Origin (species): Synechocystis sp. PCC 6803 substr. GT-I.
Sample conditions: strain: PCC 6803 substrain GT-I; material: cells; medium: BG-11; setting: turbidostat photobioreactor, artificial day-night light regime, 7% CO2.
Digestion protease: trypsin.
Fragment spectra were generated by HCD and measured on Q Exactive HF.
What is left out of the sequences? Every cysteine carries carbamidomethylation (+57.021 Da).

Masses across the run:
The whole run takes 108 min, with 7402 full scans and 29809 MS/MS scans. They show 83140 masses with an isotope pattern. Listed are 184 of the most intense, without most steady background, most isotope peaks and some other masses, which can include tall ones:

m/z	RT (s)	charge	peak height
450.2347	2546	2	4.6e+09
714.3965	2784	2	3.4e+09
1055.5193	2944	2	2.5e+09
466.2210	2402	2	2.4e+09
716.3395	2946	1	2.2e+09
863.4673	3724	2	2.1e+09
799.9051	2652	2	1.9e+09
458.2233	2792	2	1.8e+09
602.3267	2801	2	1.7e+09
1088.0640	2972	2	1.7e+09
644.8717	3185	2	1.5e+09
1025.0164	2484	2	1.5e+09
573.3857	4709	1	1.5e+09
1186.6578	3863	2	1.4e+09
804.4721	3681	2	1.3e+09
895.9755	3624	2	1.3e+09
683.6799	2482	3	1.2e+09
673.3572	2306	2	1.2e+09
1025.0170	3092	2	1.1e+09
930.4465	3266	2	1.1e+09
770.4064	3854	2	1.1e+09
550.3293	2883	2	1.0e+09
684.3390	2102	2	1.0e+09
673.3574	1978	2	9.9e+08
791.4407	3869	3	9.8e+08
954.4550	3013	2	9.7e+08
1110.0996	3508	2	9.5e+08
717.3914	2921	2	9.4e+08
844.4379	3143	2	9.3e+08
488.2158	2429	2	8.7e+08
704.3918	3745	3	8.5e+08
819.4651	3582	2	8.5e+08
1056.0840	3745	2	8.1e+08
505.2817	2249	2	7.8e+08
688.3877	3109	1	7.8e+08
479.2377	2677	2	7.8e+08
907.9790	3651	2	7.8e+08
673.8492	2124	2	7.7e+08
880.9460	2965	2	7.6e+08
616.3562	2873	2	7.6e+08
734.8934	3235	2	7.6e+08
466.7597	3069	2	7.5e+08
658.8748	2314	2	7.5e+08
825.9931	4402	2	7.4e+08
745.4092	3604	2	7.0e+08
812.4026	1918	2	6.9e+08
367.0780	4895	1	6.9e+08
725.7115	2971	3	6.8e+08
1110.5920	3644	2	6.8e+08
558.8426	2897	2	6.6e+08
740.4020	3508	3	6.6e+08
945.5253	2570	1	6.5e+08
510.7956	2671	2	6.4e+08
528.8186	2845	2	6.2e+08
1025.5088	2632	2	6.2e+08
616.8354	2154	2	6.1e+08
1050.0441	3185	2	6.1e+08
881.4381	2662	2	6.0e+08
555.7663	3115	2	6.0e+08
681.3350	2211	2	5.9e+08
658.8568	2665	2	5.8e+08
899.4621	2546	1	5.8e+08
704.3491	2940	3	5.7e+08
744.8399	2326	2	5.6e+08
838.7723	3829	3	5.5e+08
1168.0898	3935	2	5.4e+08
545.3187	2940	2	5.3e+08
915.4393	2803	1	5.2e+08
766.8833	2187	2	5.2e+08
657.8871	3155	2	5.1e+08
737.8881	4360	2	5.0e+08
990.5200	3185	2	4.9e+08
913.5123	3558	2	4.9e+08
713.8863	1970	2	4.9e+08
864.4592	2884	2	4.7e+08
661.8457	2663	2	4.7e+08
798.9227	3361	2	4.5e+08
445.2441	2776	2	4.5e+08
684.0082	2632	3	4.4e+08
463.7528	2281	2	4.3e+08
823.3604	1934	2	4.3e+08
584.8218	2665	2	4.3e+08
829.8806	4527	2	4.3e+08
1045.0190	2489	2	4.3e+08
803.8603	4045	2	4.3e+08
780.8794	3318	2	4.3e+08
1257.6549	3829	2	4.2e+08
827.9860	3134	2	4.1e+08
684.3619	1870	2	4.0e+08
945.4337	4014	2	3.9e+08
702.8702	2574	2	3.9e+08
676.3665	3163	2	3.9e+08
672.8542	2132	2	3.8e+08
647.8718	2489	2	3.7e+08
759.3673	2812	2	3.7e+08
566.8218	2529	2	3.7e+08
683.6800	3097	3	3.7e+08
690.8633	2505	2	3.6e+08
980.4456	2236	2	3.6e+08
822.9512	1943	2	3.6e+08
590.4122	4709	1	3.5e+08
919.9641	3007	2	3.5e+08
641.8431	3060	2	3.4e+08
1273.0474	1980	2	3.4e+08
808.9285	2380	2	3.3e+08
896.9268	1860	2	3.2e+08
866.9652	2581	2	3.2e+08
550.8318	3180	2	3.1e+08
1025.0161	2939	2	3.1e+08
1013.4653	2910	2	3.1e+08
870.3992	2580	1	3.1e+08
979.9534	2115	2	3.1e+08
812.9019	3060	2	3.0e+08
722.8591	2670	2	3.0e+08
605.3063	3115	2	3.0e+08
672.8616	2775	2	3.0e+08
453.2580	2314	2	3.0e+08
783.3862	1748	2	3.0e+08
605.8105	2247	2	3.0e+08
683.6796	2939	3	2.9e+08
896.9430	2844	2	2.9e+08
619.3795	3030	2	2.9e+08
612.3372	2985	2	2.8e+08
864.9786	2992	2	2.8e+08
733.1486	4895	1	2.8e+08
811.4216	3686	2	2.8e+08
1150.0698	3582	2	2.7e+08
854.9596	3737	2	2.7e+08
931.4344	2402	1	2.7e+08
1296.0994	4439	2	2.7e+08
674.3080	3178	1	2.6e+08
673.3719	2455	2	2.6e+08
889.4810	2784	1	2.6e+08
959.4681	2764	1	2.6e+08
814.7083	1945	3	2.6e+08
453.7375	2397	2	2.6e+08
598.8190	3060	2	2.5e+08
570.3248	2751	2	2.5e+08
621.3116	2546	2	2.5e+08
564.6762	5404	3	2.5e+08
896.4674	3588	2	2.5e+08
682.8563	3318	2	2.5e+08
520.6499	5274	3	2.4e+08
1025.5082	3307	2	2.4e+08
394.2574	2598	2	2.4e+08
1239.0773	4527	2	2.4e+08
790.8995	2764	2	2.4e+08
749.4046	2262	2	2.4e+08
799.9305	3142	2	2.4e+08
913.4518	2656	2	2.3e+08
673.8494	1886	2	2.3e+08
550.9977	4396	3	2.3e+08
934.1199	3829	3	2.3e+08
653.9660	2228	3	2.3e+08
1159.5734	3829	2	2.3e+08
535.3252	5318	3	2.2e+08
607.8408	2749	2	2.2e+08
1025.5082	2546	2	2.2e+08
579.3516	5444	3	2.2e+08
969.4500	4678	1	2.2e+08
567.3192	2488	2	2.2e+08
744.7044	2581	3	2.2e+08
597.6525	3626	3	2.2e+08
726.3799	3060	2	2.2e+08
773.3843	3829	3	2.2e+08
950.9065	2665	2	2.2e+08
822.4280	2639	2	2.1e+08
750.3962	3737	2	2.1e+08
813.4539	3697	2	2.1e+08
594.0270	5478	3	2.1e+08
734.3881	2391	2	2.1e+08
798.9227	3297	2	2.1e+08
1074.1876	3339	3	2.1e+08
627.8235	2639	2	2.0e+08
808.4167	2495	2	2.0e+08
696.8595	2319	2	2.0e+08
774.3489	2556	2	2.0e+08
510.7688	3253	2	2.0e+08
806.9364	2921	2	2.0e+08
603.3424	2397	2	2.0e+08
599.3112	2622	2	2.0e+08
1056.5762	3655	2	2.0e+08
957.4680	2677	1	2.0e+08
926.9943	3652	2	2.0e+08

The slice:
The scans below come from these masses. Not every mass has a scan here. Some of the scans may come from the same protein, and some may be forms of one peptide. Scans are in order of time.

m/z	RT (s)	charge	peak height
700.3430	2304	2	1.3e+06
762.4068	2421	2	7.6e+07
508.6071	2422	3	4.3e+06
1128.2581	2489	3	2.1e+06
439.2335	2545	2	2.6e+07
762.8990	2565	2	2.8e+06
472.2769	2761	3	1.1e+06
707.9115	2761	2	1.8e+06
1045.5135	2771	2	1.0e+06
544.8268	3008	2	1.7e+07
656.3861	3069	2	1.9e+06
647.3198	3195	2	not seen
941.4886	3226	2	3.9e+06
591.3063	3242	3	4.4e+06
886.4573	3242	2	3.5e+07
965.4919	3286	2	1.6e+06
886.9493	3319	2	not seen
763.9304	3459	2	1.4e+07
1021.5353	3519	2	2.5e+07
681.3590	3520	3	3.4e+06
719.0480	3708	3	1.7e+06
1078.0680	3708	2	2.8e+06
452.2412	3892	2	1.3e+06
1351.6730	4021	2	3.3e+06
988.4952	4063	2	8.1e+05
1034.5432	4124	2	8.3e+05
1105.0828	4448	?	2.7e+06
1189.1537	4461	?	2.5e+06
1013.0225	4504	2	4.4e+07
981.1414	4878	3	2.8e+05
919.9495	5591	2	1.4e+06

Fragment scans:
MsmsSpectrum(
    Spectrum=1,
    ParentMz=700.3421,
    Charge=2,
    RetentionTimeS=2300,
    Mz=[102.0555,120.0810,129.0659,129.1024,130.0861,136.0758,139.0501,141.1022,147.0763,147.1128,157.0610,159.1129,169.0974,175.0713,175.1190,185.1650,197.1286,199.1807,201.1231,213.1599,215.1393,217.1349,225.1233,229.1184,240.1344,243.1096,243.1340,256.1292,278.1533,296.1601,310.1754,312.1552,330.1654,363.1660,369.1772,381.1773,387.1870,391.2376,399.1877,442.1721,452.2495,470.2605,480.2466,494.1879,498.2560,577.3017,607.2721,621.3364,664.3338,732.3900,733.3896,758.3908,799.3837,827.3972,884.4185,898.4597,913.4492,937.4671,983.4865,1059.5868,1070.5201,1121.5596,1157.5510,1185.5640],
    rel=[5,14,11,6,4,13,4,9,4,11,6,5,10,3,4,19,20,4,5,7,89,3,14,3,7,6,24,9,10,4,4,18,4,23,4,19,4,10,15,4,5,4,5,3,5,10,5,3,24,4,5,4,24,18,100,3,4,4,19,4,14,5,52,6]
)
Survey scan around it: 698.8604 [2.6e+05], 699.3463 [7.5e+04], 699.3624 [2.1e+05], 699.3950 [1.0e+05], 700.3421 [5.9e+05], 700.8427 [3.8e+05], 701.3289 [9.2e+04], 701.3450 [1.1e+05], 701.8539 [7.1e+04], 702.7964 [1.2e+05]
Leading candidate: EISSVGYSGELMK 99%
Source protein: Adaptive-response sensory kinase SasA (sasA, Q55630)
Fragment matches: y8 = 884.4185; a2 = 215.1393; y11 = 1157.5510; b2 = 243.1340; y6 = 664.3338; y9 = 983.4865; b3-H2O = 312.1552; y7 = 827.3972; b4-H2O = 399.1877; y10 = 1070.5201; b2-H2O = 225.1233; imm Y = 136.0758; y1 = 147.1128; y3 = 391.2376; y5 = 577.3017; y2 = 278.1533; y1-H2O = 129.1024; internal SS-H2O = 157.0610; a1 = 102.0555; b5-H2O = 498.2560; internal IS = 201.1231; b3 = 330.1654; internal SGEL = 387.1870; y1-NH3 = 130.0861; internal SS-CO = 147.0763; internal SS = 175.0713

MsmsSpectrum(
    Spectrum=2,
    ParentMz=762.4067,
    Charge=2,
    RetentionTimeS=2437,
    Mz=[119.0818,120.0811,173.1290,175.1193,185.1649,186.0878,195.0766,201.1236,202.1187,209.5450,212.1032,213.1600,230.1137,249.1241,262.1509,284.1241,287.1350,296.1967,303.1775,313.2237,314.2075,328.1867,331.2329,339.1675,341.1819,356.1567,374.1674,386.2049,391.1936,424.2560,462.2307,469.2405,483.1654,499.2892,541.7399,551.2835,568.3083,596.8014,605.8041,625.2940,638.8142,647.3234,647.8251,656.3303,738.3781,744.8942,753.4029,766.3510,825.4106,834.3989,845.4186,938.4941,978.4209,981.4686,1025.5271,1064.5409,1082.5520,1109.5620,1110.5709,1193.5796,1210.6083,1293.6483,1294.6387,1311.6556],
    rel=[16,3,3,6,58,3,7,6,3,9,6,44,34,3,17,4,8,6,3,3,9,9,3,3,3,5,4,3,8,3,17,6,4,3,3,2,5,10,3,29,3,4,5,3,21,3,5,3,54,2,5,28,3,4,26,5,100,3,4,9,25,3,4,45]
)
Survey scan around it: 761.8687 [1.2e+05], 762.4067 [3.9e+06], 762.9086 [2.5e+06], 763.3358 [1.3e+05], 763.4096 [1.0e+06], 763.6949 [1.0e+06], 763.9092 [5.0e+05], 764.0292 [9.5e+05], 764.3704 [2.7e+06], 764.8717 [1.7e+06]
Leading candidate: LVTQGSLSLYAESR 99%
Source protein: Slr0793 protein (slr0793, Q55934)
Fragment matches: y10 = 1082.5520; a2 = 185.1649; y7 = 825.4106; y12 = 1311.6556; b2 = 213.1600; internal TQ = 230.1137; y5 = 625.2940; y8 = 938.4941; y9 = 1025.5271; y11 = 1210.6083; y6 = 738.3781; y4 = 462.2307; y2 = 262.1509; y11-H2O^2 = 596.8014; b3 = 314.2075; y11-NH3 = 1193.5796; y3 = 391.1936; internal TQG = 287.1350; internal VT = 201.1236; internal TQ-H2O = 212.1032; y1 = 175.1193; b3-H2O = 296.1967; precursor-H2O^2 = 753.4029; y10-H2O = 1064.5409; b6-H2O = 568.3083; y12-H2O^2 isotope = 647.8251; y12-H2O^2 = 647.3234; y3-NH3 = 374.1674; y12-NH3 = 1294.6387; internal QG = 186.0878; internal TQ-CO = 202.1187; b4-H2O = 424.2560; y11^2 = 605.8041; y12^2 = 656.3303; y12-H2O = 1293.6483; internal VT-CO = 173.1290; b5 = 499.2892; internal VTQG = 386.2049

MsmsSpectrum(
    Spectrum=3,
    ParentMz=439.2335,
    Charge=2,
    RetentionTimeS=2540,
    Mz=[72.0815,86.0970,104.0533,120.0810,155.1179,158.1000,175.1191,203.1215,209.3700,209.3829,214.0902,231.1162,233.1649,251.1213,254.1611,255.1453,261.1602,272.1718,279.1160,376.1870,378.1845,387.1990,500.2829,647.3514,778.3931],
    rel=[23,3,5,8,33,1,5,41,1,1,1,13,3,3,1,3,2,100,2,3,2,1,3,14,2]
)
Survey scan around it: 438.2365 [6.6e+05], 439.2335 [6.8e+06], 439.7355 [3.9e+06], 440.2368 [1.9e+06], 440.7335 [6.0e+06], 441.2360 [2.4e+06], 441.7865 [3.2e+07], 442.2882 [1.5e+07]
Leading candidate: VMFLDPR 99%
Source protein: Uncharacterized protein slr1128 (slr1128, P72655)
Fragment matches: y2 = 272.1718; a2 = 203.1215; imm V = 72.0815; y5 = 647.3514; b2 = 231.1162; imm F = 120.0810; imm M = 104.0533; y1 = 175.1191; internal FLD = 376.1870; y2-NH3 = 255.1453; imm L/I = 86.0970; internal FL-CO = 233.1649; internal MF-CO = 251.1213; y4 = 500.2829; b3 = 378.1845; internal MF = 279.1160; internal FL = 261.1602; y6 = 778.3931; y3 = 387.1990; y2-H2O = 254.1611

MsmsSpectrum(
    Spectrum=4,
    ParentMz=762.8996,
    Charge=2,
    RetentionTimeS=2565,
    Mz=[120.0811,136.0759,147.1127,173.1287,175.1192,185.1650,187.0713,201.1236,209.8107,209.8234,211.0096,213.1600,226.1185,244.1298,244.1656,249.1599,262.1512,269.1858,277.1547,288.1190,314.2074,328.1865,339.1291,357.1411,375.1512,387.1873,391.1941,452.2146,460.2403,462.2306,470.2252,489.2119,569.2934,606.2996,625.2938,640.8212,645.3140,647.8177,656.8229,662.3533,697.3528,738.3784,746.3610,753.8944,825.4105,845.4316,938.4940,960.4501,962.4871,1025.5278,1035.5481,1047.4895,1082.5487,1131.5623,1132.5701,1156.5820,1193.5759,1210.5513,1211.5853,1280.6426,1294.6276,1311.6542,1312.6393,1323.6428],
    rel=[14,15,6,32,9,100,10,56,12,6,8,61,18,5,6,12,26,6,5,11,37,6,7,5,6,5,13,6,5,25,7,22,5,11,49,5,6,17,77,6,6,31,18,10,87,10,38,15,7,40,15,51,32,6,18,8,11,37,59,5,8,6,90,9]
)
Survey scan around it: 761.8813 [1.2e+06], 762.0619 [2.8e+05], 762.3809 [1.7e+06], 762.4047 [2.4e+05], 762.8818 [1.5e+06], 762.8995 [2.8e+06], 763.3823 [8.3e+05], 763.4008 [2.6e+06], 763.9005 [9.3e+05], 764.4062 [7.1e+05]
Compared with scan 2, this peptide measures about 0.99 Da heavier. Shared peaks include scan 2's y3, y4, y5, y6, y7, y8, y9 and y10. Moved by the same mass, divided by the ion's charge: scan 2's y11 to 1211.5853, y11^2 to 606.2996, y12 to 1312.6393, y12^2 to 656.8229.
Leading candidate: LVTQ(+0.98)GSLSLYAESR 99%
Source protein: Slr0793 protein (slr0793, Q55934)
Fragment matches: a2 = 185.1650; y12 = 1312.6393; y7 = 825.4105; y12^2 = 656.8229; b2 = 213.1600; y11 = 1211.5853; internal VT = 201.1236; y5 = 625.2938; y9 = 1025.5278; y8 = 938.4940; b3 = 314.2074; y10 = 1082.5487; internal VT-CO = 173.1287; y6 = 738.3784; y2 = 262.1512; y4 = 462.2306; y12-H2O^2 = 647.8177; imm Y = 136.0759; y3 = 391.1941; internal LY-CO = 249.1599; internal TQ(+0.98)G = 288.1190; y11-H2O = 1193.5759; y11^2 = 606.2996; internal Q(+0.98)G = 187.0713; precursor-H2O^2 = 753.8944; y1 = 175.1192; y12-H2O = 1294.6276; internal TQ(+0.98)GS = 375.1512; y13-H2O^2 = 697.3528; internal LY = 277.1547; b6-H2O = 569.2934; internal VTQ(+0.98)G = 387.1873

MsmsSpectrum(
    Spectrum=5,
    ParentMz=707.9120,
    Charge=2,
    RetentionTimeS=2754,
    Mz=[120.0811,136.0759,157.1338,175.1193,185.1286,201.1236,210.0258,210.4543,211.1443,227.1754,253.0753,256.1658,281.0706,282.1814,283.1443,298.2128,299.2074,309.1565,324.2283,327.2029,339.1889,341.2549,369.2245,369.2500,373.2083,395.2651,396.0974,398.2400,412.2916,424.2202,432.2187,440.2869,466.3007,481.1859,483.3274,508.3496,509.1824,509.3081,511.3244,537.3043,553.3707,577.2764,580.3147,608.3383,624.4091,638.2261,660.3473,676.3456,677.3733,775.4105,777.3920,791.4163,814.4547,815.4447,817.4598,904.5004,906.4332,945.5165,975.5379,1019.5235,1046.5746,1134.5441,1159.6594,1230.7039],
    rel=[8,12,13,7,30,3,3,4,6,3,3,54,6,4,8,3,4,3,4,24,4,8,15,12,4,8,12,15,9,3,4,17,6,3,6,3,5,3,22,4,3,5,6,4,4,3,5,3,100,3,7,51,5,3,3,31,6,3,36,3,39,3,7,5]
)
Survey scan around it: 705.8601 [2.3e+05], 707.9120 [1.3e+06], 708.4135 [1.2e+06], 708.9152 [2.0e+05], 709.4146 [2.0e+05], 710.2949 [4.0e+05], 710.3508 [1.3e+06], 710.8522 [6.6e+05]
Leading candidate: ALALAALNPPNPPR 99%
Source protein: PmbA protein (pmbA, P73501)
Fragment matches: y6 = 677.3733; b3 = 256.1658; y7 = 791.4163; y10 = 1046.5746; y9 = 975.5379; y8 = 904.5004; b2 = 185.1286; internal ALAA = 327.2029; b6 = 511.3244; b5 = 440.2869; y3 = 369.2245; a2 = 157.1338; b4 = 369.2500; a5 = 412.2916; a4 = 341.2549; y11 = 1159.6594; y1 = 175.1193; a6 = 483.3274; y5 = 580.3147; y6-NH3 = 660.3473; y12 = 1230.7039; b7 = 624.4091; internal LAL = 298.2128; internal NPP = 309.1565

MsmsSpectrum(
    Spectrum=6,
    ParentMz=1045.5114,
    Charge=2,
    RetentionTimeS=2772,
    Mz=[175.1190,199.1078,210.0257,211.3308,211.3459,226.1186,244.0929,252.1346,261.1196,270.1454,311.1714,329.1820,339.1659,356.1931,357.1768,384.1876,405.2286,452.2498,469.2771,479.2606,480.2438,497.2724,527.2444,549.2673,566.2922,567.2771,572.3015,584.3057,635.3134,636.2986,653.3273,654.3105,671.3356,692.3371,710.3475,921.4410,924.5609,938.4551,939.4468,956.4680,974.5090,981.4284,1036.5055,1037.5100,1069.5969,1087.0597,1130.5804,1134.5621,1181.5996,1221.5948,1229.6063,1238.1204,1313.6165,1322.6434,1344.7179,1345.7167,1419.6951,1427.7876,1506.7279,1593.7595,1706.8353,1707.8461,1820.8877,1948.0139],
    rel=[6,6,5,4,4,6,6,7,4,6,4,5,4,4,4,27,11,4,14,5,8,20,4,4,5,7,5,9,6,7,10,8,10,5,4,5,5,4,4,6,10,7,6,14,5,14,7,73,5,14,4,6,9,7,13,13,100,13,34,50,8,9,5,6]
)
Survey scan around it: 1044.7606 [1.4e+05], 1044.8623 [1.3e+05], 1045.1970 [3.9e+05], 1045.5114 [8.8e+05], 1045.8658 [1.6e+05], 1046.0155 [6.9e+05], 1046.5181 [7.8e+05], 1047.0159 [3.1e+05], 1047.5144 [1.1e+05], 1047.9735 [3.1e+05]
Leading candidate: PTANLSSPTSPPTFTADMVR 99%
Source protein: RNA polymerase sigma factor (rpoD, Q55525)
Fragment matches: y13 = 1419.6951; y10 = 1134.5621; y15 = 1593.7595; y14 = 1506.7279; b4 = 384.1876; b5 = 497.2724; y9 = 1037.5100; y11 = 1221.5948; a5 = 469.2771; y3 = 405.2286; b7-H2O = 653.3273; b7 = 671.3356; y16 isotope = 1707.8461; b6 = 584.3057; b7-NH3 = 654.3105; y16 = 1706.8353; b5-NH3 = 480.2438; y12 = 1322.6434; b6-NH3 = 567.2771; b3-H2O = 252.1346; y1 = 175.1190; precursor-H2O^2 = 1036.5055; b2 = 199.1078; b10 = 956.4680; b3 = 270.1454; b6-H2O = 566.2922; b5-H2O = 479.2606; y6 = 692.3371; y17 = 1820.8877; b10-H2O = 938.4551; y13^2 = 710.3475; b10-NH3 = 939.4468; a4 = 356.1931

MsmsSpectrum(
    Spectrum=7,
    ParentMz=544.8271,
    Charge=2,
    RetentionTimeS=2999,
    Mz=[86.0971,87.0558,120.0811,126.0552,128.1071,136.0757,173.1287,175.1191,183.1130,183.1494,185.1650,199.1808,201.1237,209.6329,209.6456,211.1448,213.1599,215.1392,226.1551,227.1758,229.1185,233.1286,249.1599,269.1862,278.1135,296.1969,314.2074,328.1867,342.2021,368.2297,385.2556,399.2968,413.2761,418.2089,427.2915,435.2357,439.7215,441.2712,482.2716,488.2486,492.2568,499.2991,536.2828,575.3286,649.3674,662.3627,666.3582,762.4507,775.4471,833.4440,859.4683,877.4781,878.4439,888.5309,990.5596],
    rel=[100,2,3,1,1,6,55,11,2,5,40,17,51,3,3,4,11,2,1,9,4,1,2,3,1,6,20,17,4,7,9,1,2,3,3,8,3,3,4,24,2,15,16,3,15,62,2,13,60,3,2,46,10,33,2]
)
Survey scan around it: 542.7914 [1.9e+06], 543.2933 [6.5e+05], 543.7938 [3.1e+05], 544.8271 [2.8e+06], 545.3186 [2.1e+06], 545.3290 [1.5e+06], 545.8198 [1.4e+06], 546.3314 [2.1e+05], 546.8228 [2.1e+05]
Leading candidate: SLILYNPLR 99%
Source protein: 16.6 kDa small heat shock protein, molecular chaperon (hsp17, P72977)
Fragment matches: imm L/I = 86.0971; y5 = 662.3627; y6 = 775.4471; a2 = 173.1287; b2 = 201.1237; y7 = 888.5309; internal LYNP = 488.2486; b3 = 314.2074; internal LI-CO = 199.1808; y4 = 499.2991; y1 = 175.1191; internal LI = 227.1758; y3 = 385.2556; y3-NH3 = 368.2297; imm Y = 136.0757; b3-H2O = 296.1969; internal PL-CO = 183.1494; internal PL = 211.1448; y4-NH3 = 482.2716; b4 = 427.2915; imm N = 87.0558; b2-H2O = 183.1130; a4 = 399.2968; internal YN = 278.1135
Likely also present: VIDLLTPYR (2+, m/z 545.32): b2 = 213.1599; b3 = 328.1867; y3 = 435.2357; b4 = 441.2712; y4 = 536.2828; y5 = 649.3674; y6 = 762.4507; y7 = 877.4781; y8 = 990.5596

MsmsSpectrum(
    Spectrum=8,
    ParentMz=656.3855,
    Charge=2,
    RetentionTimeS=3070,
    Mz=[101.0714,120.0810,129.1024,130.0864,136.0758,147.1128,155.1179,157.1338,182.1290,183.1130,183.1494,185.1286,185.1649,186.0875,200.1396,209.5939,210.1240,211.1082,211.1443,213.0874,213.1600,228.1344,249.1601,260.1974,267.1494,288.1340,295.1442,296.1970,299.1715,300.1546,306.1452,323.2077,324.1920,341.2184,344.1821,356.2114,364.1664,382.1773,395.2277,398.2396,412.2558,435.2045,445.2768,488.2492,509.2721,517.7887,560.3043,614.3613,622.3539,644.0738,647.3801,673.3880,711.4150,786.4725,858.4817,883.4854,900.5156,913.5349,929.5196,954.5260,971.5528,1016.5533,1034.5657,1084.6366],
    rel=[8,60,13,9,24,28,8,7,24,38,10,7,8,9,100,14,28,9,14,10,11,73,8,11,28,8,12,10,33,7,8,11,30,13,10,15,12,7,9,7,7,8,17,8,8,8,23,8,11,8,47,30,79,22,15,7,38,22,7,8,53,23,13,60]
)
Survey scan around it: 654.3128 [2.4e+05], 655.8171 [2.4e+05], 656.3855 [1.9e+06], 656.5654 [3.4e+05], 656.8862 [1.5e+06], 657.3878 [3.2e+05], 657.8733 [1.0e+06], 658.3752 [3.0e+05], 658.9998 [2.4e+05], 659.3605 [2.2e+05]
Leading candidate: QVIANLLDNAIK 99%
Source protein: Adaptive-response sensory kinase SasA (sasA, Q55630)
Fragment matches: a2 = 200.1396; b2 = 228.1344; y10 = 1084.6366; y9 = 971.5528; precursor-H2O^2 = 647.3801; y8 = 900.5156; internal IAN = 299.1715; b3-NH3 = 324.1920; y6 = 673.3880; b2-H2O = 210.1240; y1 = 147.1128; y5 = 560.3043; y7 = 786.4725; y4 = 445.2768; b10-H2O = 1034.5657; b3 = 341.2184; y1-H2O = 129.1024; b3-H2O = 323.2077; internal VI = 213.1600; y2 = 260.1974; b6-NH3 = 622.3539; b2-NH3 = 211.1082; b4-NH3 = 395.2277; internal AN = 186.0875; y1-NH3 = 130.0864; a1 = 101.0714; b5-NH3 = 509.2721; internal VI-CO = 185.1649; y9-NH3 = 954.5260; internal IA = 185.1286; y8-NH3 = 883.4854; b4 = 412.2558; internal VIAN = 398.2396; internal IA-CO = 157.1338

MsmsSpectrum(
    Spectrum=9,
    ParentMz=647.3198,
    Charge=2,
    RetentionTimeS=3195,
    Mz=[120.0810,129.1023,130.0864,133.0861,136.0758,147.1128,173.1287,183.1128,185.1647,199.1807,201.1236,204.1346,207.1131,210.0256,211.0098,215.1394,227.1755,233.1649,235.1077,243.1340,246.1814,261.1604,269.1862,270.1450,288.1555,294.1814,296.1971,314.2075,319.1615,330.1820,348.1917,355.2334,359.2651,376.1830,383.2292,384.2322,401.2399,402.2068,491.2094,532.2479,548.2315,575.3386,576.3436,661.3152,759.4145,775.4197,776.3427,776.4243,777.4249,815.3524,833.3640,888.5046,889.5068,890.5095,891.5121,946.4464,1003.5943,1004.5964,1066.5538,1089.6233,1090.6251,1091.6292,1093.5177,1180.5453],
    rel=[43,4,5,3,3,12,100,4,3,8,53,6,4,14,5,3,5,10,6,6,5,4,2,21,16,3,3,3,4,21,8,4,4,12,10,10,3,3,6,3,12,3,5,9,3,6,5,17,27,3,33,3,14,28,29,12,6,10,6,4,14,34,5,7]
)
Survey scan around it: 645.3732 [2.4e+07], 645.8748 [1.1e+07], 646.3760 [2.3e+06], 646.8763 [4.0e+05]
Leading candidate: ISFLGDLGN(+0.98)GN(+0.98)GK 99%
Source protein: Uncharacterized protein sll0005 (sll0005, Q55680)
Fragment matches: a2 = 173.1287; b2 = 201.1236; imm F = 120.0810; y9 = 833.3640; b3-H2O = 330.1820; y10 = 946.4464; y6 = 548.2315; y4 = 376.1830; y1 = 147.1128; internal FL-CO = 233.1649; y7 = 661.3152; b3 = 348.1917; y12 = 1180.5453; y2 = 204.1346; internal SF = 235.1077; y5 = 491.2094; y11 = 1093.5177; y8 = 776.3427; y1-NH3 = 130.0864; internal FL = 261.1604; y1-H2O = 129.1023; internal SF-CO = 207.1131; y3 = 319.1615; b2-H2O = 183.1128; y9-H2O = 815.3524

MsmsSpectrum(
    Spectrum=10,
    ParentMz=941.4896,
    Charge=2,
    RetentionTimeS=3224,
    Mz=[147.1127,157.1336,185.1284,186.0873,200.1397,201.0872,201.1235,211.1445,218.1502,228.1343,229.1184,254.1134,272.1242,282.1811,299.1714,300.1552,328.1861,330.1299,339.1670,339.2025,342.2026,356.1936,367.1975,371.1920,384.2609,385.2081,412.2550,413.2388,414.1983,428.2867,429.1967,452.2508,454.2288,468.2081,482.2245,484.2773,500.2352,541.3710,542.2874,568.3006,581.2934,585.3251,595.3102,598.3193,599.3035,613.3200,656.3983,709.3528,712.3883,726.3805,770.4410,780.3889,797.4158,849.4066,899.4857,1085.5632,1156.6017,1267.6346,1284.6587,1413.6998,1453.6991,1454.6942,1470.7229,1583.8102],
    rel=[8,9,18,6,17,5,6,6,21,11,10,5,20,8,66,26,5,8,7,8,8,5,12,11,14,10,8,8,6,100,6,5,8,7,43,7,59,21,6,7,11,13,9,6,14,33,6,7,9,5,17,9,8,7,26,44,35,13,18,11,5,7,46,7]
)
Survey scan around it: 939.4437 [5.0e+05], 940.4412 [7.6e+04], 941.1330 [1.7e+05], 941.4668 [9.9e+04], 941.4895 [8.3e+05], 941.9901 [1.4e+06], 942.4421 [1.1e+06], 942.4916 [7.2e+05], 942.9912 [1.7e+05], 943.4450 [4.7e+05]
Leading candidate: LANLGEQAWENDLPLAK 99%
Source protein: Alanine dehydrogenase (sll1682, P72775)
Fragment matches: y4 = 428.2867; b3 = 299.1714; y13 = 1470.7229; y9 = 1085.5632; y10 = 1156.6017; y8 = 899.4857; internal LGE = 300.1552; y2 = 218.1502; y5 = 541.3710; y11 = 1284.6587; b2 = 185.1284; y2-H2O = 200.1397; y7 = 770.4410; a4 = 384.2609; y11-NH3 = 1267.6346; internal NL = 228.1343; y12 = 1413.6998; b6-NH3 = 581.2934; internal DL = 229.1184; a2 = 157.1336; b8-NH3 = 780.3889; internal PLA = 282.1811; b4 = 412.2550; y1 = 147.1127; b8 = 797.4158; b7-NH3 = 709.3528; y14 = 1583.8102; b13 = 1454.6942; b6 = 598.3193; internal LP = 211.1445; y6 = 656.3983; internal AN = 186.0873; internal NLGE = 414.1983; y2-NH3 = 201.1235; y13-NH3 = 1453.6991; b7 = 726.3805; internal ANLG = 356.1936; b5-NH3 = 452.2508

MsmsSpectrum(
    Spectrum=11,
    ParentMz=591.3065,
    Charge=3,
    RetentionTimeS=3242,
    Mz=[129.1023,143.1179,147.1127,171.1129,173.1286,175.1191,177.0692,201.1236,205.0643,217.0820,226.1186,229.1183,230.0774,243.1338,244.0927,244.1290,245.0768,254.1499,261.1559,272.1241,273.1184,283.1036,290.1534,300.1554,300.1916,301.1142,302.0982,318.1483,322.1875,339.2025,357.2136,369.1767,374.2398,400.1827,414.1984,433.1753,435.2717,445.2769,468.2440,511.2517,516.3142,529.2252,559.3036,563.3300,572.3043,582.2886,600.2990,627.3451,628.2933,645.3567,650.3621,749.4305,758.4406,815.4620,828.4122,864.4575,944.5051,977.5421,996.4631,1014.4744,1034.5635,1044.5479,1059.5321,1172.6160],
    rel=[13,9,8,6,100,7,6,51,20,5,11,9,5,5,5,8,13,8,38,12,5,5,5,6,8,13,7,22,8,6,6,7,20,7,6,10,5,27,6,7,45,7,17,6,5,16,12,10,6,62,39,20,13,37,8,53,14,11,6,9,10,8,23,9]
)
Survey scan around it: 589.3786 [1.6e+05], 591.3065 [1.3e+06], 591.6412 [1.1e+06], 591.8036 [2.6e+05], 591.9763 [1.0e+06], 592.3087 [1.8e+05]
Leading candidate: SIVGDGALDEGLEAALNK 99%
Source protein: Uncharacterized protein slr1128 (slr1128, P72655)
Fragment matches: a2 = 173.1286; y6 = 645.3567; b2 = 201.1236; y5 = 516.3142; y2 = 261.1559; y8 = 815.4620; y4 = 445.2769; y10 = 1059.5321; y3 = 374.2398; b7-H2O = 582.2886; y9 = 944.5051; y1-H2O = 129.1023; internal DE = 245.0768; internal GDGA = 301.1142; y7 = 758.4406; internal VGD = 272.1241; b7 = 600.2990; y6-H2O = 627.3451; y11 = 1172.6160; b11 = 1014.4744; internal GL-CO = 143.1179; internal LD = 229.1183; y2-NH3 = 244.1290; b3 = 300.1916; b9 = 828.4122; y1 = 147.1127; b6-H2O = 511.2517; internal DEG = 302.0982; b4-H2O = 339.2025; b11-H2O = 996.4631; b4 = 357.2136; internal GL = 171.1129; internal ALD = 300.1554; internal LE = 243.1338; internal DGA = 244.0927; a7 = 572.3043; internal DE-CO = 217.0820; internal GDG = 230.0774

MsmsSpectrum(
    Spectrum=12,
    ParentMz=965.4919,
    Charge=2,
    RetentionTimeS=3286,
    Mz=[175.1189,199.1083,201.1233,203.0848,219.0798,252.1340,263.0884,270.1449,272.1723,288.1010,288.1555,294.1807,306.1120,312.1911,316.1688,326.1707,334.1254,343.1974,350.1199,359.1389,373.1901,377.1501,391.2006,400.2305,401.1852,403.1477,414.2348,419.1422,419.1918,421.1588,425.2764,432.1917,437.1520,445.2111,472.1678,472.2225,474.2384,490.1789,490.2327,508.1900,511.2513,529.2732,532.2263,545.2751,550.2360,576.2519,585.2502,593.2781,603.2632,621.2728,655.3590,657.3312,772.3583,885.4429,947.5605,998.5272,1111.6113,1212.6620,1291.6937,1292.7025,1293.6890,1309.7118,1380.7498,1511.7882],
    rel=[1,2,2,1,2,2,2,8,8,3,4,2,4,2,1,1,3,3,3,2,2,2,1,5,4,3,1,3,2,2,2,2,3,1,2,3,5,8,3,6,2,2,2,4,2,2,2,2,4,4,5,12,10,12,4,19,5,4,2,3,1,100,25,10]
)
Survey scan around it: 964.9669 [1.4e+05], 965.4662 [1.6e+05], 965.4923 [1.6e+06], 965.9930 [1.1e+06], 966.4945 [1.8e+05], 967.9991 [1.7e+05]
Leading candidate: LSSMMAPTILLDQEQPR 99%
Source protein: Glutathione hydrolase proenzyme (ggt, P74181)
Fragment matches: y11 = 1309.7118; y12 = 1380.7498; y8 = 998.5272; y5 = 657.3312; y7 = 885.4429; y13 = 1511.7882; y6 = 772.3583; b3-H2O = 270.1449; y2 = 272.1723; y11^2 = 655.3590; y9 = 1111.6113; y3 = 400.2305; y10 = 1212.6620; b3 = 288.1555; b6-H2O = 603.2632; internal SSM = 306.1120; b6 = 621.2728; b4-H2O = 401.1852; internal SSMM = 437.1520; internal SMM = 350.1199; internal SSM-H2O = 288.1010; internal MMA = 334.1254; y11-H2O isotope = 1292.7025; internal SM = 219.0798; b4 = 419.1918; b5 = 550.2360; y11-H2O = 1291.6937; internal PTI = 312.1911; internal PTIL = 425.2764; b2 = 201.1233; internal MM = 263.0884; a6 = 593.2781; internal PT = 199.1083; y4 = 529.2732; b5-H2O = 532.2263; internal SMMA = 421.1588; internal PTI-H2O = 294.1807; a4 = 391.2006; y1 = 175.1189; internal MA = 203.0848

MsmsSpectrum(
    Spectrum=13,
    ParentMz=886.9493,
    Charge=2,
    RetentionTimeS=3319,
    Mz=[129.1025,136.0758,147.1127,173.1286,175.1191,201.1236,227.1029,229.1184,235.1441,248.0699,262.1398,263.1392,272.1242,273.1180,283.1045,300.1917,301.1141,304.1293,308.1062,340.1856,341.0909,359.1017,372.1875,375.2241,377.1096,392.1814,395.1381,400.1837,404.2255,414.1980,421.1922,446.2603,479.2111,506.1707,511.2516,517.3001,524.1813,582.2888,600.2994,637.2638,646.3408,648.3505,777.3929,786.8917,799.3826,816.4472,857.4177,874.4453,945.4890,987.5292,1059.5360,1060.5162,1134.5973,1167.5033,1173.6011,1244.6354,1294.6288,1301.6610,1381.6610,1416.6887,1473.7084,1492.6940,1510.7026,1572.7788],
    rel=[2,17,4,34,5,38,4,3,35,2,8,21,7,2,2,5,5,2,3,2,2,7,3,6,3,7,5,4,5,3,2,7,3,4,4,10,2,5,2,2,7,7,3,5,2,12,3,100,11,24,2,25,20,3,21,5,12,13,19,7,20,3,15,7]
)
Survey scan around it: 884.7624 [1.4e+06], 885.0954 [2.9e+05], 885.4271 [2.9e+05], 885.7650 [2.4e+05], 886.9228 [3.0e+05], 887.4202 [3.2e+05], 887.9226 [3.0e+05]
Compared with scan 11, the neutral mass is about 0.99 Da heavier. Shared peaks include that scan's b2, b3, b7 and y1. Moved by the same mass: that scan's y2 to 262.1398, y3 to 375.2241, y4 to 446.2603, y5 to 517.3001, y6 to 646.3408.
Leading candidate: SIVGDGALDEGLEAALN(+0.98)K 99%
Source protein: Uncharacterized protein slr1128 (slr1128, P72655)
Fragment matches: b2 = 201.1236; a2 = 173.1286; y10 = 1060.5162; y11 = 1173.6011; y15 = 1473.7084; y13 = 1301.6610; y8 = 816.4472; y9 = 945.4890; y5 = 517.3001; y2 = 262.1398; internal VGD = 272.1242; y14 = 1416.6887; y6 = 646.3408; y16 = 1572.7788; y4 = 446.2603; y3 = 375.2241; internal GDGA = 301.1141; b3 = 300.1917; y12 = 1244.6354; b7-H2O = 582.2888; y16^2 = 786.8917; y1 = 147.1127; b6-H2O = 511.2516; internal LD = 229.1184; b7 = 600.2994; y1-H2O = 129.1025

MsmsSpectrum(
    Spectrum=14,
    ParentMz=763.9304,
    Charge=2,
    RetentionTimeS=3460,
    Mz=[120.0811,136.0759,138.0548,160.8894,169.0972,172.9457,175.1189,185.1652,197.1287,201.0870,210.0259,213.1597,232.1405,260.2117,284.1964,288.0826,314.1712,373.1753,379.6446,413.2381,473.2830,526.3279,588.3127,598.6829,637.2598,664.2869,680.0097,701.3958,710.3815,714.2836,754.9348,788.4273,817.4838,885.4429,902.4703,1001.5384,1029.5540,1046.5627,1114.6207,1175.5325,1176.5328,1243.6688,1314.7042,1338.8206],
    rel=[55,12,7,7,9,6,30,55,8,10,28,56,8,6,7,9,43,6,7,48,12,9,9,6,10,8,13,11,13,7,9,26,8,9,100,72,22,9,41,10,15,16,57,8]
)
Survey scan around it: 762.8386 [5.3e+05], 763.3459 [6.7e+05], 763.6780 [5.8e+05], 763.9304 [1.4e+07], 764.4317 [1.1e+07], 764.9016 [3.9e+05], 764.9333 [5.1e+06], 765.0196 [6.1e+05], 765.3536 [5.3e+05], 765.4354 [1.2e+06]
Leading candidate: LVAELVNSIDQLGR 99%
Source protein: Uncharacterized protein sll0005 (sll0005, Q55680)
Fragment matches: y8 = 902.4703; y9 = 1001.5384; y12 = 1314.7042; b2 = 213.1597; a2 = 185.1652; b4 = 413.2381; internal AEL = 314.1712; y10 = 1114.6207; y1 = 175.1189; y7 = 788.4273; y11 = 1243.6688; y4 = 473.2830; y6 = 701.3958; internal AE = 201.0870; y5 = 588.3127; b5 = 526.3279; y8-NH3 = 885.4429; y2 = 232.1405; b3 = 284.1964

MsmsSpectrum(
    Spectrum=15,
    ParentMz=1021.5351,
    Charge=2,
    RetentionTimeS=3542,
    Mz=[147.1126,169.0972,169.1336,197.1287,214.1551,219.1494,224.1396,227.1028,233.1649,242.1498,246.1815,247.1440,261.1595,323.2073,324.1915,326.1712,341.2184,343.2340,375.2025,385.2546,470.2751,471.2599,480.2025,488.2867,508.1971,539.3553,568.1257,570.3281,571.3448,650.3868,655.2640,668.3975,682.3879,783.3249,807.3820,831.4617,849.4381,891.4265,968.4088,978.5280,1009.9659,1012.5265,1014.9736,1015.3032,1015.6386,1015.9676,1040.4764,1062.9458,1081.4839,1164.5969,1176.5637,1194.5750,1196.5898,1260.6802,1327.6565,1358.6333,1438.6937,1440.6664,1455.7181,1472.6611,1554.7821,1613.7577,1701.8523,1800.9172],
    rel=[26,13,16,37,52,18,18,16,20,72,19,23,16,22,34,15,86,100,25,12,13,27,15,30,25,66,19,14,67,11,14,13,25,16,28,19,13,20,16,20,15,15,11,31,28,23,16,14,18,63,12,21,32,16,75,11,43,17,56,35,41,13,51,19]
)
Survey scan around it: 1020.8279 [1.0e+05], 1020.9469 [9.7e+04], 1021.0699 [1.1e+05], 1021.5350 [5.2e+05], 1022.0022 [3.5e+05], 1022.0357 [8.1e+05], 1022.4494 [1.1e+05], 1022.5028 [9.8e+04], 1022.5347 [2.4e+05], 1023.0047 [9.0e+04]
Leading candidate: QLVFVQYGEFYEPVPVK 99%
Source protein: Slr0793 protein (slr0793, Q55934)
Fragment matches: y3 = 343.2340; b3 = 341.2184; y11 = 1327.6565; b2 = 242.1498; y5 = 539.3553; y10 = 1164.5969; y12 = 1455.7181; a2 = 214.1551; y14 = 1701.8523; y12-NH3 = 1438.6937; y13 = 1554.7821; internal PV = 197.1287; b3-NH3 = 324.1915; b4 = 488.2867; b4-NH3 = 471.2599; y1 = 147.1126; internal FVQ = 375.2025; internal VF = 247.1440; b3-H2O = 323.2073; b10-NH3 = 1194.5750; y8 = 978.5280; y2 = 246.1815; y7 = 831.4617; y15 = 1800.9172; internal VF-CO = 219.1494; b2-H2O = 224.1396; internal EP = 227.1028; internal PV-CO = 169.1336; internal EPV = 326.1712; precursor-H2O^2 = 1012.5265; b5-NH3 = 570.3281; y6 = 668.3975; b4-H2O = 470.2751; y6-H2O = 650.3868

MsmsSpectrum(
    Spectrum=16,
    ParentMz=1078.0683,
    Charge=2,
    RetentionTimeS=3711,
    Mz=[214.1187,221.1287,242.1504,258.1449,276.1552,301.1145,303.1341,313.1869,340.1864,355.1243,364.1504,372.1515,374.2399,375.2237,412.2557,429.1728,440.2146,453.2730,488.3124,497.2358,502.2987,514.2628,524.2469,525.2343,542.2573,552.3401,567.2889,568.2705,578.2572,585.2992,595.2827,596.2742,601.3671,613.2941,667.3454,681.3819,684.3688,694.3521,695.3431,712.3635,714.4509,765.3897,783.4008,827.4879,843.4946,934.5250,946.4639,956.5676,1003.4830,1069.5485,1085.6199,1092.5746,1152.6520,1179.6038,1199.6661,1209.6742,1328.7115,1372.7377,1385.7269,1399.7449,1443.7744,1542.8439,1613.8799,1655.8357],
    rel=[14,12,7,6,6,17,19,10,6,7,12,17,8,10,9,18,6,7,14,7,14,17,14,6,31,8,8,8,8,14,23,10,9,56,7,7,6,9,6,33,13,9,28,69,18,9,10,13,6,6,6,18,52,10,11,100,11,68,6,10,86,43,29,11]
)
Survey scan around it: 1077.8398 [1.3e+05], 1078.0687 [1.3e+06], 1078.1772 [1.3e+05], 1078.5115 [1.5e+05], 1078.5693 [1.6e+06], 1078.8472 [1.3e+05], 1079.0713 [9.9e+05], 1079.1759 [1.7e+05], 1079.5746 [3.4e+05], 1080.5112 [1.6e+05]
Leading candidate: N(+0.98)GQAGLAVAYGPVEPEILVEK 95%
Source protein: PmbA protein (pmbA, P73501)
Fragment matches: y11 = 1209.6742; y13 = 1443.7744; y7 = 827.4879; y12 = 1372.7377; b7 = 613.2941; y10 = 1152.6520; y14 = 1542.8439; b8 = 712.3635; b6 = 542.2573; y15 = 1613.8799; b9 = 783.4008; b7-H2O = 595.2827; b5 = 429.1728; b3 = 301.1145; a6 = 514.2628; b4 = 372.1515; b6-H2O = 524.2469; a7 = 585.2992; y4 = 488.3124; b10 = 946.4639; b7-NH3 = 596.2742; internal AGLA = 313.1869; y3 = 375.2237; b8-H2O = 694.3521; b9-H2O = 765.3897; internal PEILV = 552.3401; internal PEILVE = 681.3819; internal AGL = 242.1504; internal PEIL = 453.2730; b4-NH3 = 355.1243; y2 = 276.1552; b8-NH3 = 695.3431; internal PEI = 340.1864; precursor-NH3^2 = 1069.5485; b6-NH3 = 525.2343; b11 = 1003.4830; a8 = 684.3688; y2-H2O = 258.1449

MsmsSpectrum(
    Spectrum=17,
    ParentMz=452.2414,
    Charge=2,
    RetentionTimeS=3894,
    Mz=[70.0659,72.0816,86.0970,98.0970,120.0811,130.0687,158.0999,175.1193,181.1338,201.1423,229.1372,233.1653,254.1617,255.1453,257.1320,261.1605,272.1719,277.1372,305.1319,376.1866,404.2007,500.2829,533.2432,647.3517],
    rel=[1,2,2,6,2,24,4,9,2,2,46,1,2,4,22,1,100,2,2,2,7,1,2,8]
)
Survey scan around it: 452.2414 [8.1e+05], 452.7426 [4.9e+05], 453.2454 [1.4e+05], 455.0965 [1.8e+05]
Compared with scan 3, this peptide measures about 26.02 Da heavier. The peaks in common include scan 3's y1, y2, y4 and y5. Moved by the same mass: that scan's b2 to 257.1320, b3 to 404.2007.
Leading candidate: (+26.02)-VMFLDPR 90%
Source protein: Uncharacterized protein slr1128 (slr1128, P72655)
Fragment matches: y2 = 272.1719; a2 = 229.1372; b2 = 257.1320; y1 = 175.1193; y5 = 647.3517; b3 = 404.2007; a1 = 98.0970; y2-NH3 = 255.1453; imm L/I = 86.0970; imm V = 72.0816; imm F = 120.0811; y2-H2O = 254.1617; internal FLD = 376.1866; internal FL = 261.1605; imm P = 70.0659; internal FL-CO = 233.1653; y4 = 500.2829

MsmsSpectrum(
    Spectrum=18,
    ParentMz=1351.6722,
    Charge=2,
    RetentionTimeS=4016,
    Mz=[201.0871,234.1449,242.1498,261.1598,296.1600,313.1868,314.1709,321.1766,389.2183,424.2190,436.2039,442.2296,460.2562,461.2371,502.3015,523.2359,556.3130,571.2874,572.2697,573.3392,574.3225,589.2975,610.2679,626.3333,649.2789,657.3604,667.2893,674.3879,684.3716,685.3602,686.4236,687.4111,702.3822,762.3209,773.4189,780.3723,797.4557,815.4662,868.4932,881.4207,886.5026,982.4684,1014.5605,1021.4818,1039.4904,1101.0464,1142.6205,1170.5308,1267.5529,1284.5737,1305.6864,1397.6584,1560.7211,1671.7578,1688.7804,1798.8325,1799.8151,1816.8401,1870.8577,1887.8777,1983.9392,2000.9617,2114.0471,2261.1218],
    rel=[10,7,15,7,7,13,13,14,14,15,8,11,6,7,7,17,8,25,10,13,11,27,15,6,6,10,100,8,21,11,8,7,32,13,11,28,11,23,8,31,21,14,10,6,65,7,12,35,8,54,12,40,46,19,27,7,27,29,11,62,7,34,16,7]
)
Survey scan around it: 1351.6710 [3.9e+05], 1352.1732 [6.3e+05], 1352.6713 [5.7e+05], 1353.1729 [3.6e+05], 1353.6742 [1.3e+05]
Leading candidate: EALQFLLAQQYLNMGTTIGSSDSSK 99%
Source protein: Uncharacterized protein slr1128 (slr1128, P72655)
Fragment matches: y7 = 667.2893; y11 = 1039.4904; y18 = 1887.8777; y13 = 1284.5737; y15 = 1560.7211; y14 = 1397.6584; y12 = 1170.5308; y19 = 2000.9617; b6 = 702.3822; y9 = 881.4207; y17 = 1816.8401; y8 = 780.3723; y17-NH3 = 1799.8151; y16 = 1688.7804; b5 = 589.2975; b5-H2O = 571.2874; b7 = 815.4662; b8 = 886.5026; b6-H2O = 684.3716; y16-NH3 = 1671.7578; y5 = 523.2359; y20 = 2114.0471; b4-H2O = 424.2190; y6 = 610.2679; internal LQ = 242.1498; internal LQF = 389.2183; y10 = 982.4684; y3 = 321.1766; internal ALQ = 313.1868; b3 = 314.1709; b10 = 1142.6205; b11 = 1305.6864; y18-NH3 = 1870.8577; b4 = 442.2296; b6-NH3 = 685.3602; b7-H2O = 797.4557; b9 = 1014.5605; b2 = 201.0871; b5-NH3 = 572.2697; a6 = 674.3879; y13-NH3 = 1267.5529; y4 = 436.2039; b8-H2O = 868.4932; internal LQFL = 502.3015; y21 = 2261.1218; y17-H2O = 1798.8325; y19-NH3 = 1983.9392; y2 = 234.1449; internal FL = 261.1598; b3-H2O = 296.1600; y7-H2O = 649.2789; internal ALQF = 460.2562; y11-H2O = 1021.4818

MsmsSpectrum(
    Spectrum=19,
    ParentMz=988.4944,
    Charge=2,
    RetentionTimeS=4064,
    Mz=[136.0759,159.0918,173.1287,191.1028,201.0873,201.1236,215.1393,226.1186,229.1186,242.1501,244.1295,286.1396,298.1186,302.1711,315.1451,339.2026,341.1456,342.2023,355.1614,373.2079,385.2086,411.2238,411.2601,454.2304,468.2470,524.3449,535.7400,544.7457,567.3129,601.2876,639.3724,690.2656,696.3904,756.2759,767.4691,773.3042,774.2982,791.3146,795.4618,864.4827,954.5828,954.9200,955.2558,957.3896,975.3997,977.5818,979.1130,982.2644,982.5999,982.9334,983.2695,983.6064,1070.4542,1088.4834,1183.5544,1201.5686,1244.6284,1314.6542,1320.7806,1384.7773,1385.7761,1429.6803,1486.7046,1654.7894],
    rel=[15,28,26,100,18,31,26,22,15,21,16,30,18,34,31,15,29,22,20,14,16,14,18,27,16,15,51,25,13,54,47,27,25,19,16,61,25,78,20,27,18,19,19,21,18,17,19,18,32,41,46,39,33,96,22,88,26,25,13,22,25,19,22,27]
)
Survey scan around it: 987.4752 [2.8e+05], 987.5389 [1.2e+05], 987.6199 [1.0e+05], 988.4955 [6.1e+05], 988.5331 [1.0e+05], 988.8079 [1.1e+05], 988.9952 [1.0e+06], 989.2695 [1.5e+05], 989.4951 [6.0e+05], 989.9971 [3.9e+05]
Leading candidate: WQGSCATPSIILDGVSITA 99%
Source protein: PmbA protein (pmbA, P73501)
Fragment matches: y2 = 191.1028; b10 = 1088.4834; b11 = 1201.5686; b7 = 791.3146; b7-H2O = 773.3042; internal PSIILD = 639.3724; internal SIT = 302.1711; b2 = 315.1451; internal SI = 201.1236; internal TPS = 286.1396; imm W = 159.0918; b6 = 690.2656; b16-H2O = 1654.7894; internal IT = 215.1393; internal SI-CO = 173.1287; b12 = 1314.6542; internal ILD = 342.2023; b14 = 1486.7046; internal GVS-H2O = 226.1186; b11-H2O = 1183.5544; b9-H2O = 957.3896; b13 = 1429.6803; b9 = 975.3997; b2-NH3 = 298.1186; internal PSII = 411.2601; internal LDGV = 385.2086; internal GVS = 244.1295; internal LD = 229.1186; internal PSIIL = 524.3449; y4-H2O = 373.2079

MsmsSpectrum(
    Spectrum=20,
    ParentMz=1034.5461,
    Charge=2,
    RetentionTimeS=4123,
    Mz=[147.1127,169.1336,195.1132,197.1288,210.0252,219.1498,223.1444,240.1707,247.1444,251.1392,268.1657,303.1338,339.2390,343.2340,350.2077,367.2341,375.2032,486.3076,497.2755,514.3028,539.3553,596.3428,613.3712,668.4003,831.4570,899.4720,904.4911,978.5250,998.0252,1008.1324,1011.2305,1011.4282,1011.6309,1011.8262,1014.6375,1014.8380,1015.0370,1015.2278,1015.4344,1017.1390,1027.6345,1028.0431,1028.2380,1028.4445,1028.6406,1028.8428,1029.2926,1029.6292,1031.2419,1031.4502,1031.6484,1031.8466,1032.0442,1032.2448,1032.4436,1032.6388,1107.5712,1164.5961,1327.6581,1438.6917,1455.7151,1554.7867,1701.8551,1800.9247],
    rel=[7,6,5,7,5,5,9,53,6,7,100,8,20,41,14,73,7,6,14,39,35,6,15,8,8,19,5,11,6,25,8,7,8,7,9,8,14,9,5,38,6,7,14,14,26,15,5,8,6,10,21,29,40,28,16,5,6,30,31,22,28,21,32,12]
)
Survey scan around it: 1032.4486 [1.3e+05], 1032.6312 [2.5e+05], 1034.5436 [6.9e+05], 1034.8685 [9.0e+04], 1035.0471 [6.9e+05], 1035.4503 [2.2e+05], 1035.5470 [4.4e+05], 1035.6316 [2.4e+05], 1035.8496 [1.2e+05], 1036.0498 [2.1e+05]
Against scan 15, the neutral mass is about 26.02 Da heavier. Shared peaks include that scan's y7, y8, y10, y11, y12, y13, y14 and y15. Shifted by that mass: that scan's b2 to 268.1657, b3 to 367.2341, b4 to 514.3028.
Leading candidate: (+26.02)-QLVFVQYGEFYEPVPVK 80% or anything else 20%
Source protein: Slr0793 protein (slr0793, Q55934), if the peptide is right
Fragment matches: b2 = 268.1657; b3 = 367.2341; a2 = 240.1707; y3 = 343.2340; b4 = 514.3028; y5 = 539.3553; y14 = 1701.8551; y11 = 1327.6581; y10 = 1164.5961; y12 = 1455.7151; y12-NH3 = 1438.6917; y13 = 1554.7867; a3 = 339.2390; b5 = 613.3712; b3-NH3 = 350.2077; b4-NH3 = 497.2755; y15 = 1800.9247; y8 = 978.5250; y7 = 831.4570; y6 = 668.4003; y1 = 147.1127; b2-NH3 = 251.1392; internal PV = 197.1288; internal FVQ = 375.2032; internal PV-CO = 169.1336; b5-NH3 = 596.3428; internal VF = 247.1444; y9 = 1107.5712; a4 = 486.3076; b7 = 904.4911; internal VF-CO = 219.1498

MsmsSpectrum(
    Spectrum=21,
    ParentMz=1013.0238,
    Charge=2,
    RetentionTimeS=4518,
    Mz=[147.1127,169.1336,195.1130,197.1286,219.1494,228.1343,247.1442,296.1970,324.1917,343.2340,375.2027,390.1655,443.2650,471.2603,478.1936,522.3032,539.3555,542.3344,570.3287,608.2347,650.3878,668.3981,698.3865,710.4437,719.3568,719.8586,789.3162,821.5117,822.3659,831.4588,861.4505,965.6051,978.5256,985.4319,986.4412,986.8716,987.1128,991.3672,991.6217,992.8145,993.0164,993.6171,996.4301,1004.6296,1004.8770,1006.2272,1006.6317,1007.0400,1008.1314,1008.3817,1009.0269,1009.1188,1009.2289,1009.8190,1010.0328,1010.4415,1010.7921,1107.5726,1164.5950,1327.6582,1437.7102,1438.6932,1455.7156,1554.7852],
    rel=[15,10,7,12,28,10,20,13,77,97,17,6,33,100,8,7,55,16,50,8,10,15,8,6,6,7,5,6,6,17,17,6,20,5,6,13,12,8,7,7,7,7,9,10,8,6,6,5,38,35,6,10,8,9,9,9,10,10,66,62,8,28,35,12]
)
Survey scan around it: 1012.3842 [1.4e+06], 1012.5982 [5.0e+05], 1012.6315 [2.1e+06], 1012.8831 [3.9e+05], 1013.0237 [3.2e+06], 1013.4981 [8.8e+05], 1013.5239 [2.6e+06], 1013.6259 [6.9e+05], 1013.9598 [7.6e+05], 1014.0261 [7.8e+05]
Compared with scan 15, this peptide measures about 17.02 Da lighter. The peaks in common include that scan's y5, y6, y7, y8, y10, y11, y12 and y13. Moved by the same mass: scan 15's b3 to 324.1917, b4 to 471.2603.
Leading candidate: (-17.03)-QLVFVQYGEFYEPVPVK 99%
Source protein: Slr0793 protein (slr0793, Q55934)
Fragment matches: b4 = 471.2603; y3 = 343.2340; b3 = 324.1917; y10 = 1164.5950; y11 = 1327.6582; y5 = 539.3555; b5 = 570.3287; y12 = 1455.7156; a4 = 443.2650; internal VF-CO = 219.1494; y12-NH3 = 1438.6932; y8 = 978.5256; internal VF = 247.1442; b7 = 861.4505; y7 = 831.4588; internal FVQ = 375.2027; a5 = 542.3344; y1 = 147.1127; y6 = 668.3981; a3 = 296.1970; y13 = 1554.7852; a2 = 197.1286; y6-H2O = 650.3878; y9 = 1107.5726; internal VQ = 228.1343; b6 = 698.3865; internal QYGE = 478.1936; y12-H2O = 1437.7102; y12-H2O^2 isotope = 719.8586; internal YEP = 390.1655; y12-H2O^2 = 719.3568

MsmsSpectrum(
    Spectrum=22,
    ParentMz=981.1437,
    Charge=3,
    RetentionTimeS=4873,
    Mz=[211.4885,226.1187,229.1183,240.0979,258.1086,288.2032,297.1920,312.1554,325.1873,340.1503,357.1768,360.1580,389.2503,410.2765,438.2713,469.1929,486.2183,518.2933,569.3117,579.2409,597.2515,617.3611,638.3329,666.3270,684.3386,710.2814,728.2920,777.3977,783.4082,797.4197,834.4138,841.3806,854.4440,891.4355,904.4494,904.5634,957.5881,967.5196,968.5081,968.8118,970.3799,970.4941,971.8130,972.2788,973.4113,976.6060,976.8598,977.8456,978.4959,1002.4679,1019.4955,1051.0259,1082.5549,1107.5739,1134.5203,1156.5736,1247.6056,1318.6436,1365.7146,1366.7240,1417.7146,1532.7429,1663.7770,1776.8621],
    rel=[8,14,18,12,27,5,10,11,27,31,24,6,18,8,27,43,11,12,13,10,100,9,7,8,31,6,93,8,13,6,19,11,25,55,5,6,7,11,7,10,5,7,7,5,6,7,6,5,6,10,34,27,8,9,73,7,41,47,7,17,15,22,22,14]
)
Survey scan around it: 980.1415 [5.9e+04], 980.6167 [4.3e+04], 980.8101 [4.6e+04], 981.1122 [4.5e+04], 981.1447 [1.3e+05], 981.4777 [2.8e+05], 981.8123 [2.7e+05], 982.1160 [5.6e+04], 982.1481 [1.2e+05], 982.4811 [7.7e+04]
Leading candidate: (-17.03)-QEVEQMLPGAVIMDVAIDQGGCVETLR 99%
Source protein: Alanine dehydrogenase (sll1682, P72775)
Fragment matches: b5 = 597.2515; b6 = 728.2920; y10 = 1134.5203; y8 = 891.4355; y12 = 1318.6436; b4 = 469.1929; y11 = 1247.6056; y9 = 1019.4955; b3 = 340.1503; y20^2 = 1051.0259; internal EQ = 258.1086; internal PGAVI = 438.2713; internal PGAV = 325.1873; internal VEQ = 357.1768; y14 = 1532.7429; y15 = 1663.7770; y7 = 834.4138; y3 = 389.2503; internal EV = 229.1183; y13 = 1417.7146; y16 = 1776.8621; internal PGA = 226.1187; internal PGAVIM = 569.3117; y4 = 518.2933; internal EQ-H2O = 240.0979; a3 = 312.1554; b7 = 841.3806; internal EVEQ = 486.2183; b5-H2O = 579.2409; y9-NH3 = 1002.4679; y21^2 = 1107.5739; y5 = 617.3611; y6 = 777.3977; internal IMD = 360.1580; b6-H2O = 710.2814; y2 = 288.2032

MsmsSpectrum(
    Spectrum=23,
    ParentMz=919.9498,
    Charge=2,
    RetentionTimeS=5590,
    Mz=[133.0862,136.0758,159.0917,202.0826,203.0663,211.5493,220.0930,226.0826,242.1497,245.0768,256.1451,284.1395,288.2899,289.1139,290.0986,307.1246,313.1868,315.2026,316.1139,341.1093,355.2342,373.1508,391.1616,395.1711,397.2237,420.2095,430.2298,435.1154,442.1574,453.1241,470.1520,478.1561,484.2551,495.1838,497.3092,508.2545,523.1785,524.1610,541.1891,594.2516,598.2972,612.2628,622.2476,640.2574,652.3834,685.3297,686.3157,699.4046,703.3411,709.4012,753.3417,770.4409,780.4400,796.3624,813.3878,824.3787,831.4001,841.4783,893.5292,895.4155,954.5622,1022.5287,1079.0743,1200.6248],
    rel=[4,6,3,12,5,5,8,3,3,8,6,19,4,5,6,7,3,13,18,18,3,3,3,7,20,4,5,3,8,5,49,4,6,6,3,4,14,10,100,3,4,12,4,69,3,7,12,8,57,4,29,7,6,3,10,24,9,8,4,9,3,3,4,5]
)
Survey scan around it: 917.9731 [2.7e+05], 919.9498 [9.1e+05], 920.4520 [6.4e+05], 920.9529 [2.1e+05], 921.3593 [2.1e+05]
Leading candidate: (-17.03)-QNDEAVLAAIQPWLSNS 99%
Source protein: Potential NAD-reducing hydrogenase subunit (sll1220, P74025)
Fragment matches: b5 = 541.1891; b6 = 640.2574; y6 = 703.3411; b4 = 470.1520; b7 = 753.3417; b8 = 824.3787; internal PWL = 397.2237; internal PW = 284.1395; b3 = 341.1093; internal DEA = 316.1139; b5-H2O = 523.1785; a6 = 612.2628; y6-NH3 = 686.3157; y2-H2O = 202.0826; y7-H2O = 813.3878; b5-NH3 = 524.1610; b9 = 895.4155; y7 = 831.4001; internal DE = 245.0768; a4 = 442.1574; y2 = 220.0930; y6-H2O = 685.3297; y3 = 307.1246; internal PWLS = 484.2551; y3-NH3 = 290.0986; internal PW-CO = 256.1451; y2-NH3 = 203.0663; b4-NH3 = 453.1241; y3-H2O = 289.1139; internal PWLSN = 598.2972; b6-H2O = 622.2476; y4 = 420.2095; imm W = 159.0917; internal AIQ = 313.1868; b2 = 226.0826; internal IQ = 242.1497; internal AVLA = 355.2342

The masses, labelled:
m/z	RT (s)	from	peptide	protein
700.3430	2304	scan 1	EISSVGYSGELMK	sasA
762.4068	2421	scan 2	LVTQGSLSLYAESR	Slr0793 protein (Q55934)
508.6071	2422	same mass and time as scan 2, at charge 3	LVTQGSLSLYAESR	Slr0793 protein (Q55934)
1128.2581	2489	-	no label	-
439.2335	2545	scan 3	VMFLDPR	slr1128
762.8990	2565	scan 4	LVTQ(+0.98)GSLSLYAESR	Slr0793 protein (Q55934)
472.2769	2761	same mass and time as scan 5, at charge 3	ALALAALNPPNPPR	pmbA
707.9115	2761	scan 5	ALALAALNPPNPPR	pmbA
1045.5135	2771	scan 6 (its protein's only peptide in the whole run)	PTANLSSPTSPPTFTADMVR	rpoD (rests on one peptide)
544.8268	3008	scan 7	SLILYNPLR	hsp17
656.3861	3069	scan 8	QVIANLLDNAIK	sasA
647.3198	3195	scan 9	ISFLGDLGN(+0.98)GN(+0.98)GK	sll0005
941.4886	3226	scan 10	LANLGEQAWENDLPLAK	Alanine dehydrogenase (P72775)
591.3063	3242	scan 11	SIVGDGALDEGLEAALNK	slr1128
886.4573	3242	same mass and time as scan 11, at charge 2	SIVGDGALDEGLEAALNK	slr1128
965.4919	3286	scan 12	LSSMMAPTILLDQEQPR	ggt
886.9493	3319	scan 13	SIVGDGALDEGLEAALN(+0.98)K	slr1128
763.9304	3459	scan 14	LVAELVNSIDQLGR	sll0005
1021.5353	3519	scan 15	QLVFVQYGEFYEPVPVK	Slr0793 protein (Q55934)
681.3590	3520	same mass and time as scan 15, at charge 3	QLVFVQYGEFYEPVPVK	Slr0793 protein (Q55934)
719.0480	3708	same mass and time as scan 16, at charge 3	N(+0.98)GQAGLAVAYGPVEPEILVEK	pmbA
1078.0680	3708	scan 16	N(+0.98)GQAGLAVAYGPVEPEILVEK	pmbA
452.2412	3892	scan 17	(+26.02)-VMFLDPR	slr1128
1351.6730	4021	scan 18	EALQFLLAQQYLNMGTTIGSSDSSK	slr1128
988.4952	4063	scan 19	WQGSCATPSIILDGVSITA	pmbA
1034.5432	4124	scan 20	(+26.02)-QLVFVQYGEFYEPVPVK (uncertain)	Slr0793 protein (Q55934), if the peptide is right
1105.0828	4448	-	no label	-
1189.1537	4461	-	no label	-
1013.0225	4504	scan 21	(-17.03)-QLVFVQYGEFYEPVPVK	Slr0793 protein (Q55934)
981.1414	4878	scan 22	(-17.03)-QEVEQMLPGAVIMDVAIDQGGCVETLR	Alanine dehydrogenase (P72775)
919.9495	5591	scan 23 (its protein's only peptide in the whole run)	(-17.03)-QNDEAVLAAIQPWLSNS	Potential NAD-reducing hydrogenase subunit (P74025) (rests on one peptide)

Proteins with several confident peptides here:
- Scans 1 and 8: 2 peptides of Adaptive-response sensory kinase SasA (sasA, Q55630). These scans cover residues 121-133 and 279-290 of its 383 residues.
- Scans 2, 4, 15 and 21: 2 peptides of Slr0793 protein (slr0793, Q55934). These scans cover residues 84-100 and 121-134 of its 215 residues. Scan 20 may belong here too.
- Scans 3, 11, 13, 17 and 18: 3 peptides of Uncharacterized protein slr1128 (slr1128, P72655). These scans cover residues 255-286 and 297-314 of its 321 residues.
- Scans 5, 16 and 19: 3 peptides of PmbA protein (pmbA, P73501). These scans cover residues 57-91 and 409-427 of its 427 residues.
- Scans 9 and 14: 2 peptides of Uncharacterized protein sll0005 (sll0005, Q55680). These scans cover residues 545-558 and 572-584 of its 681 residues.
- Scans 10 and 22: 2 peptides of Alanine dehydrogenase (sll1682, P72775). These scans cover residues 252-278 and 323-339 of its 360 residues.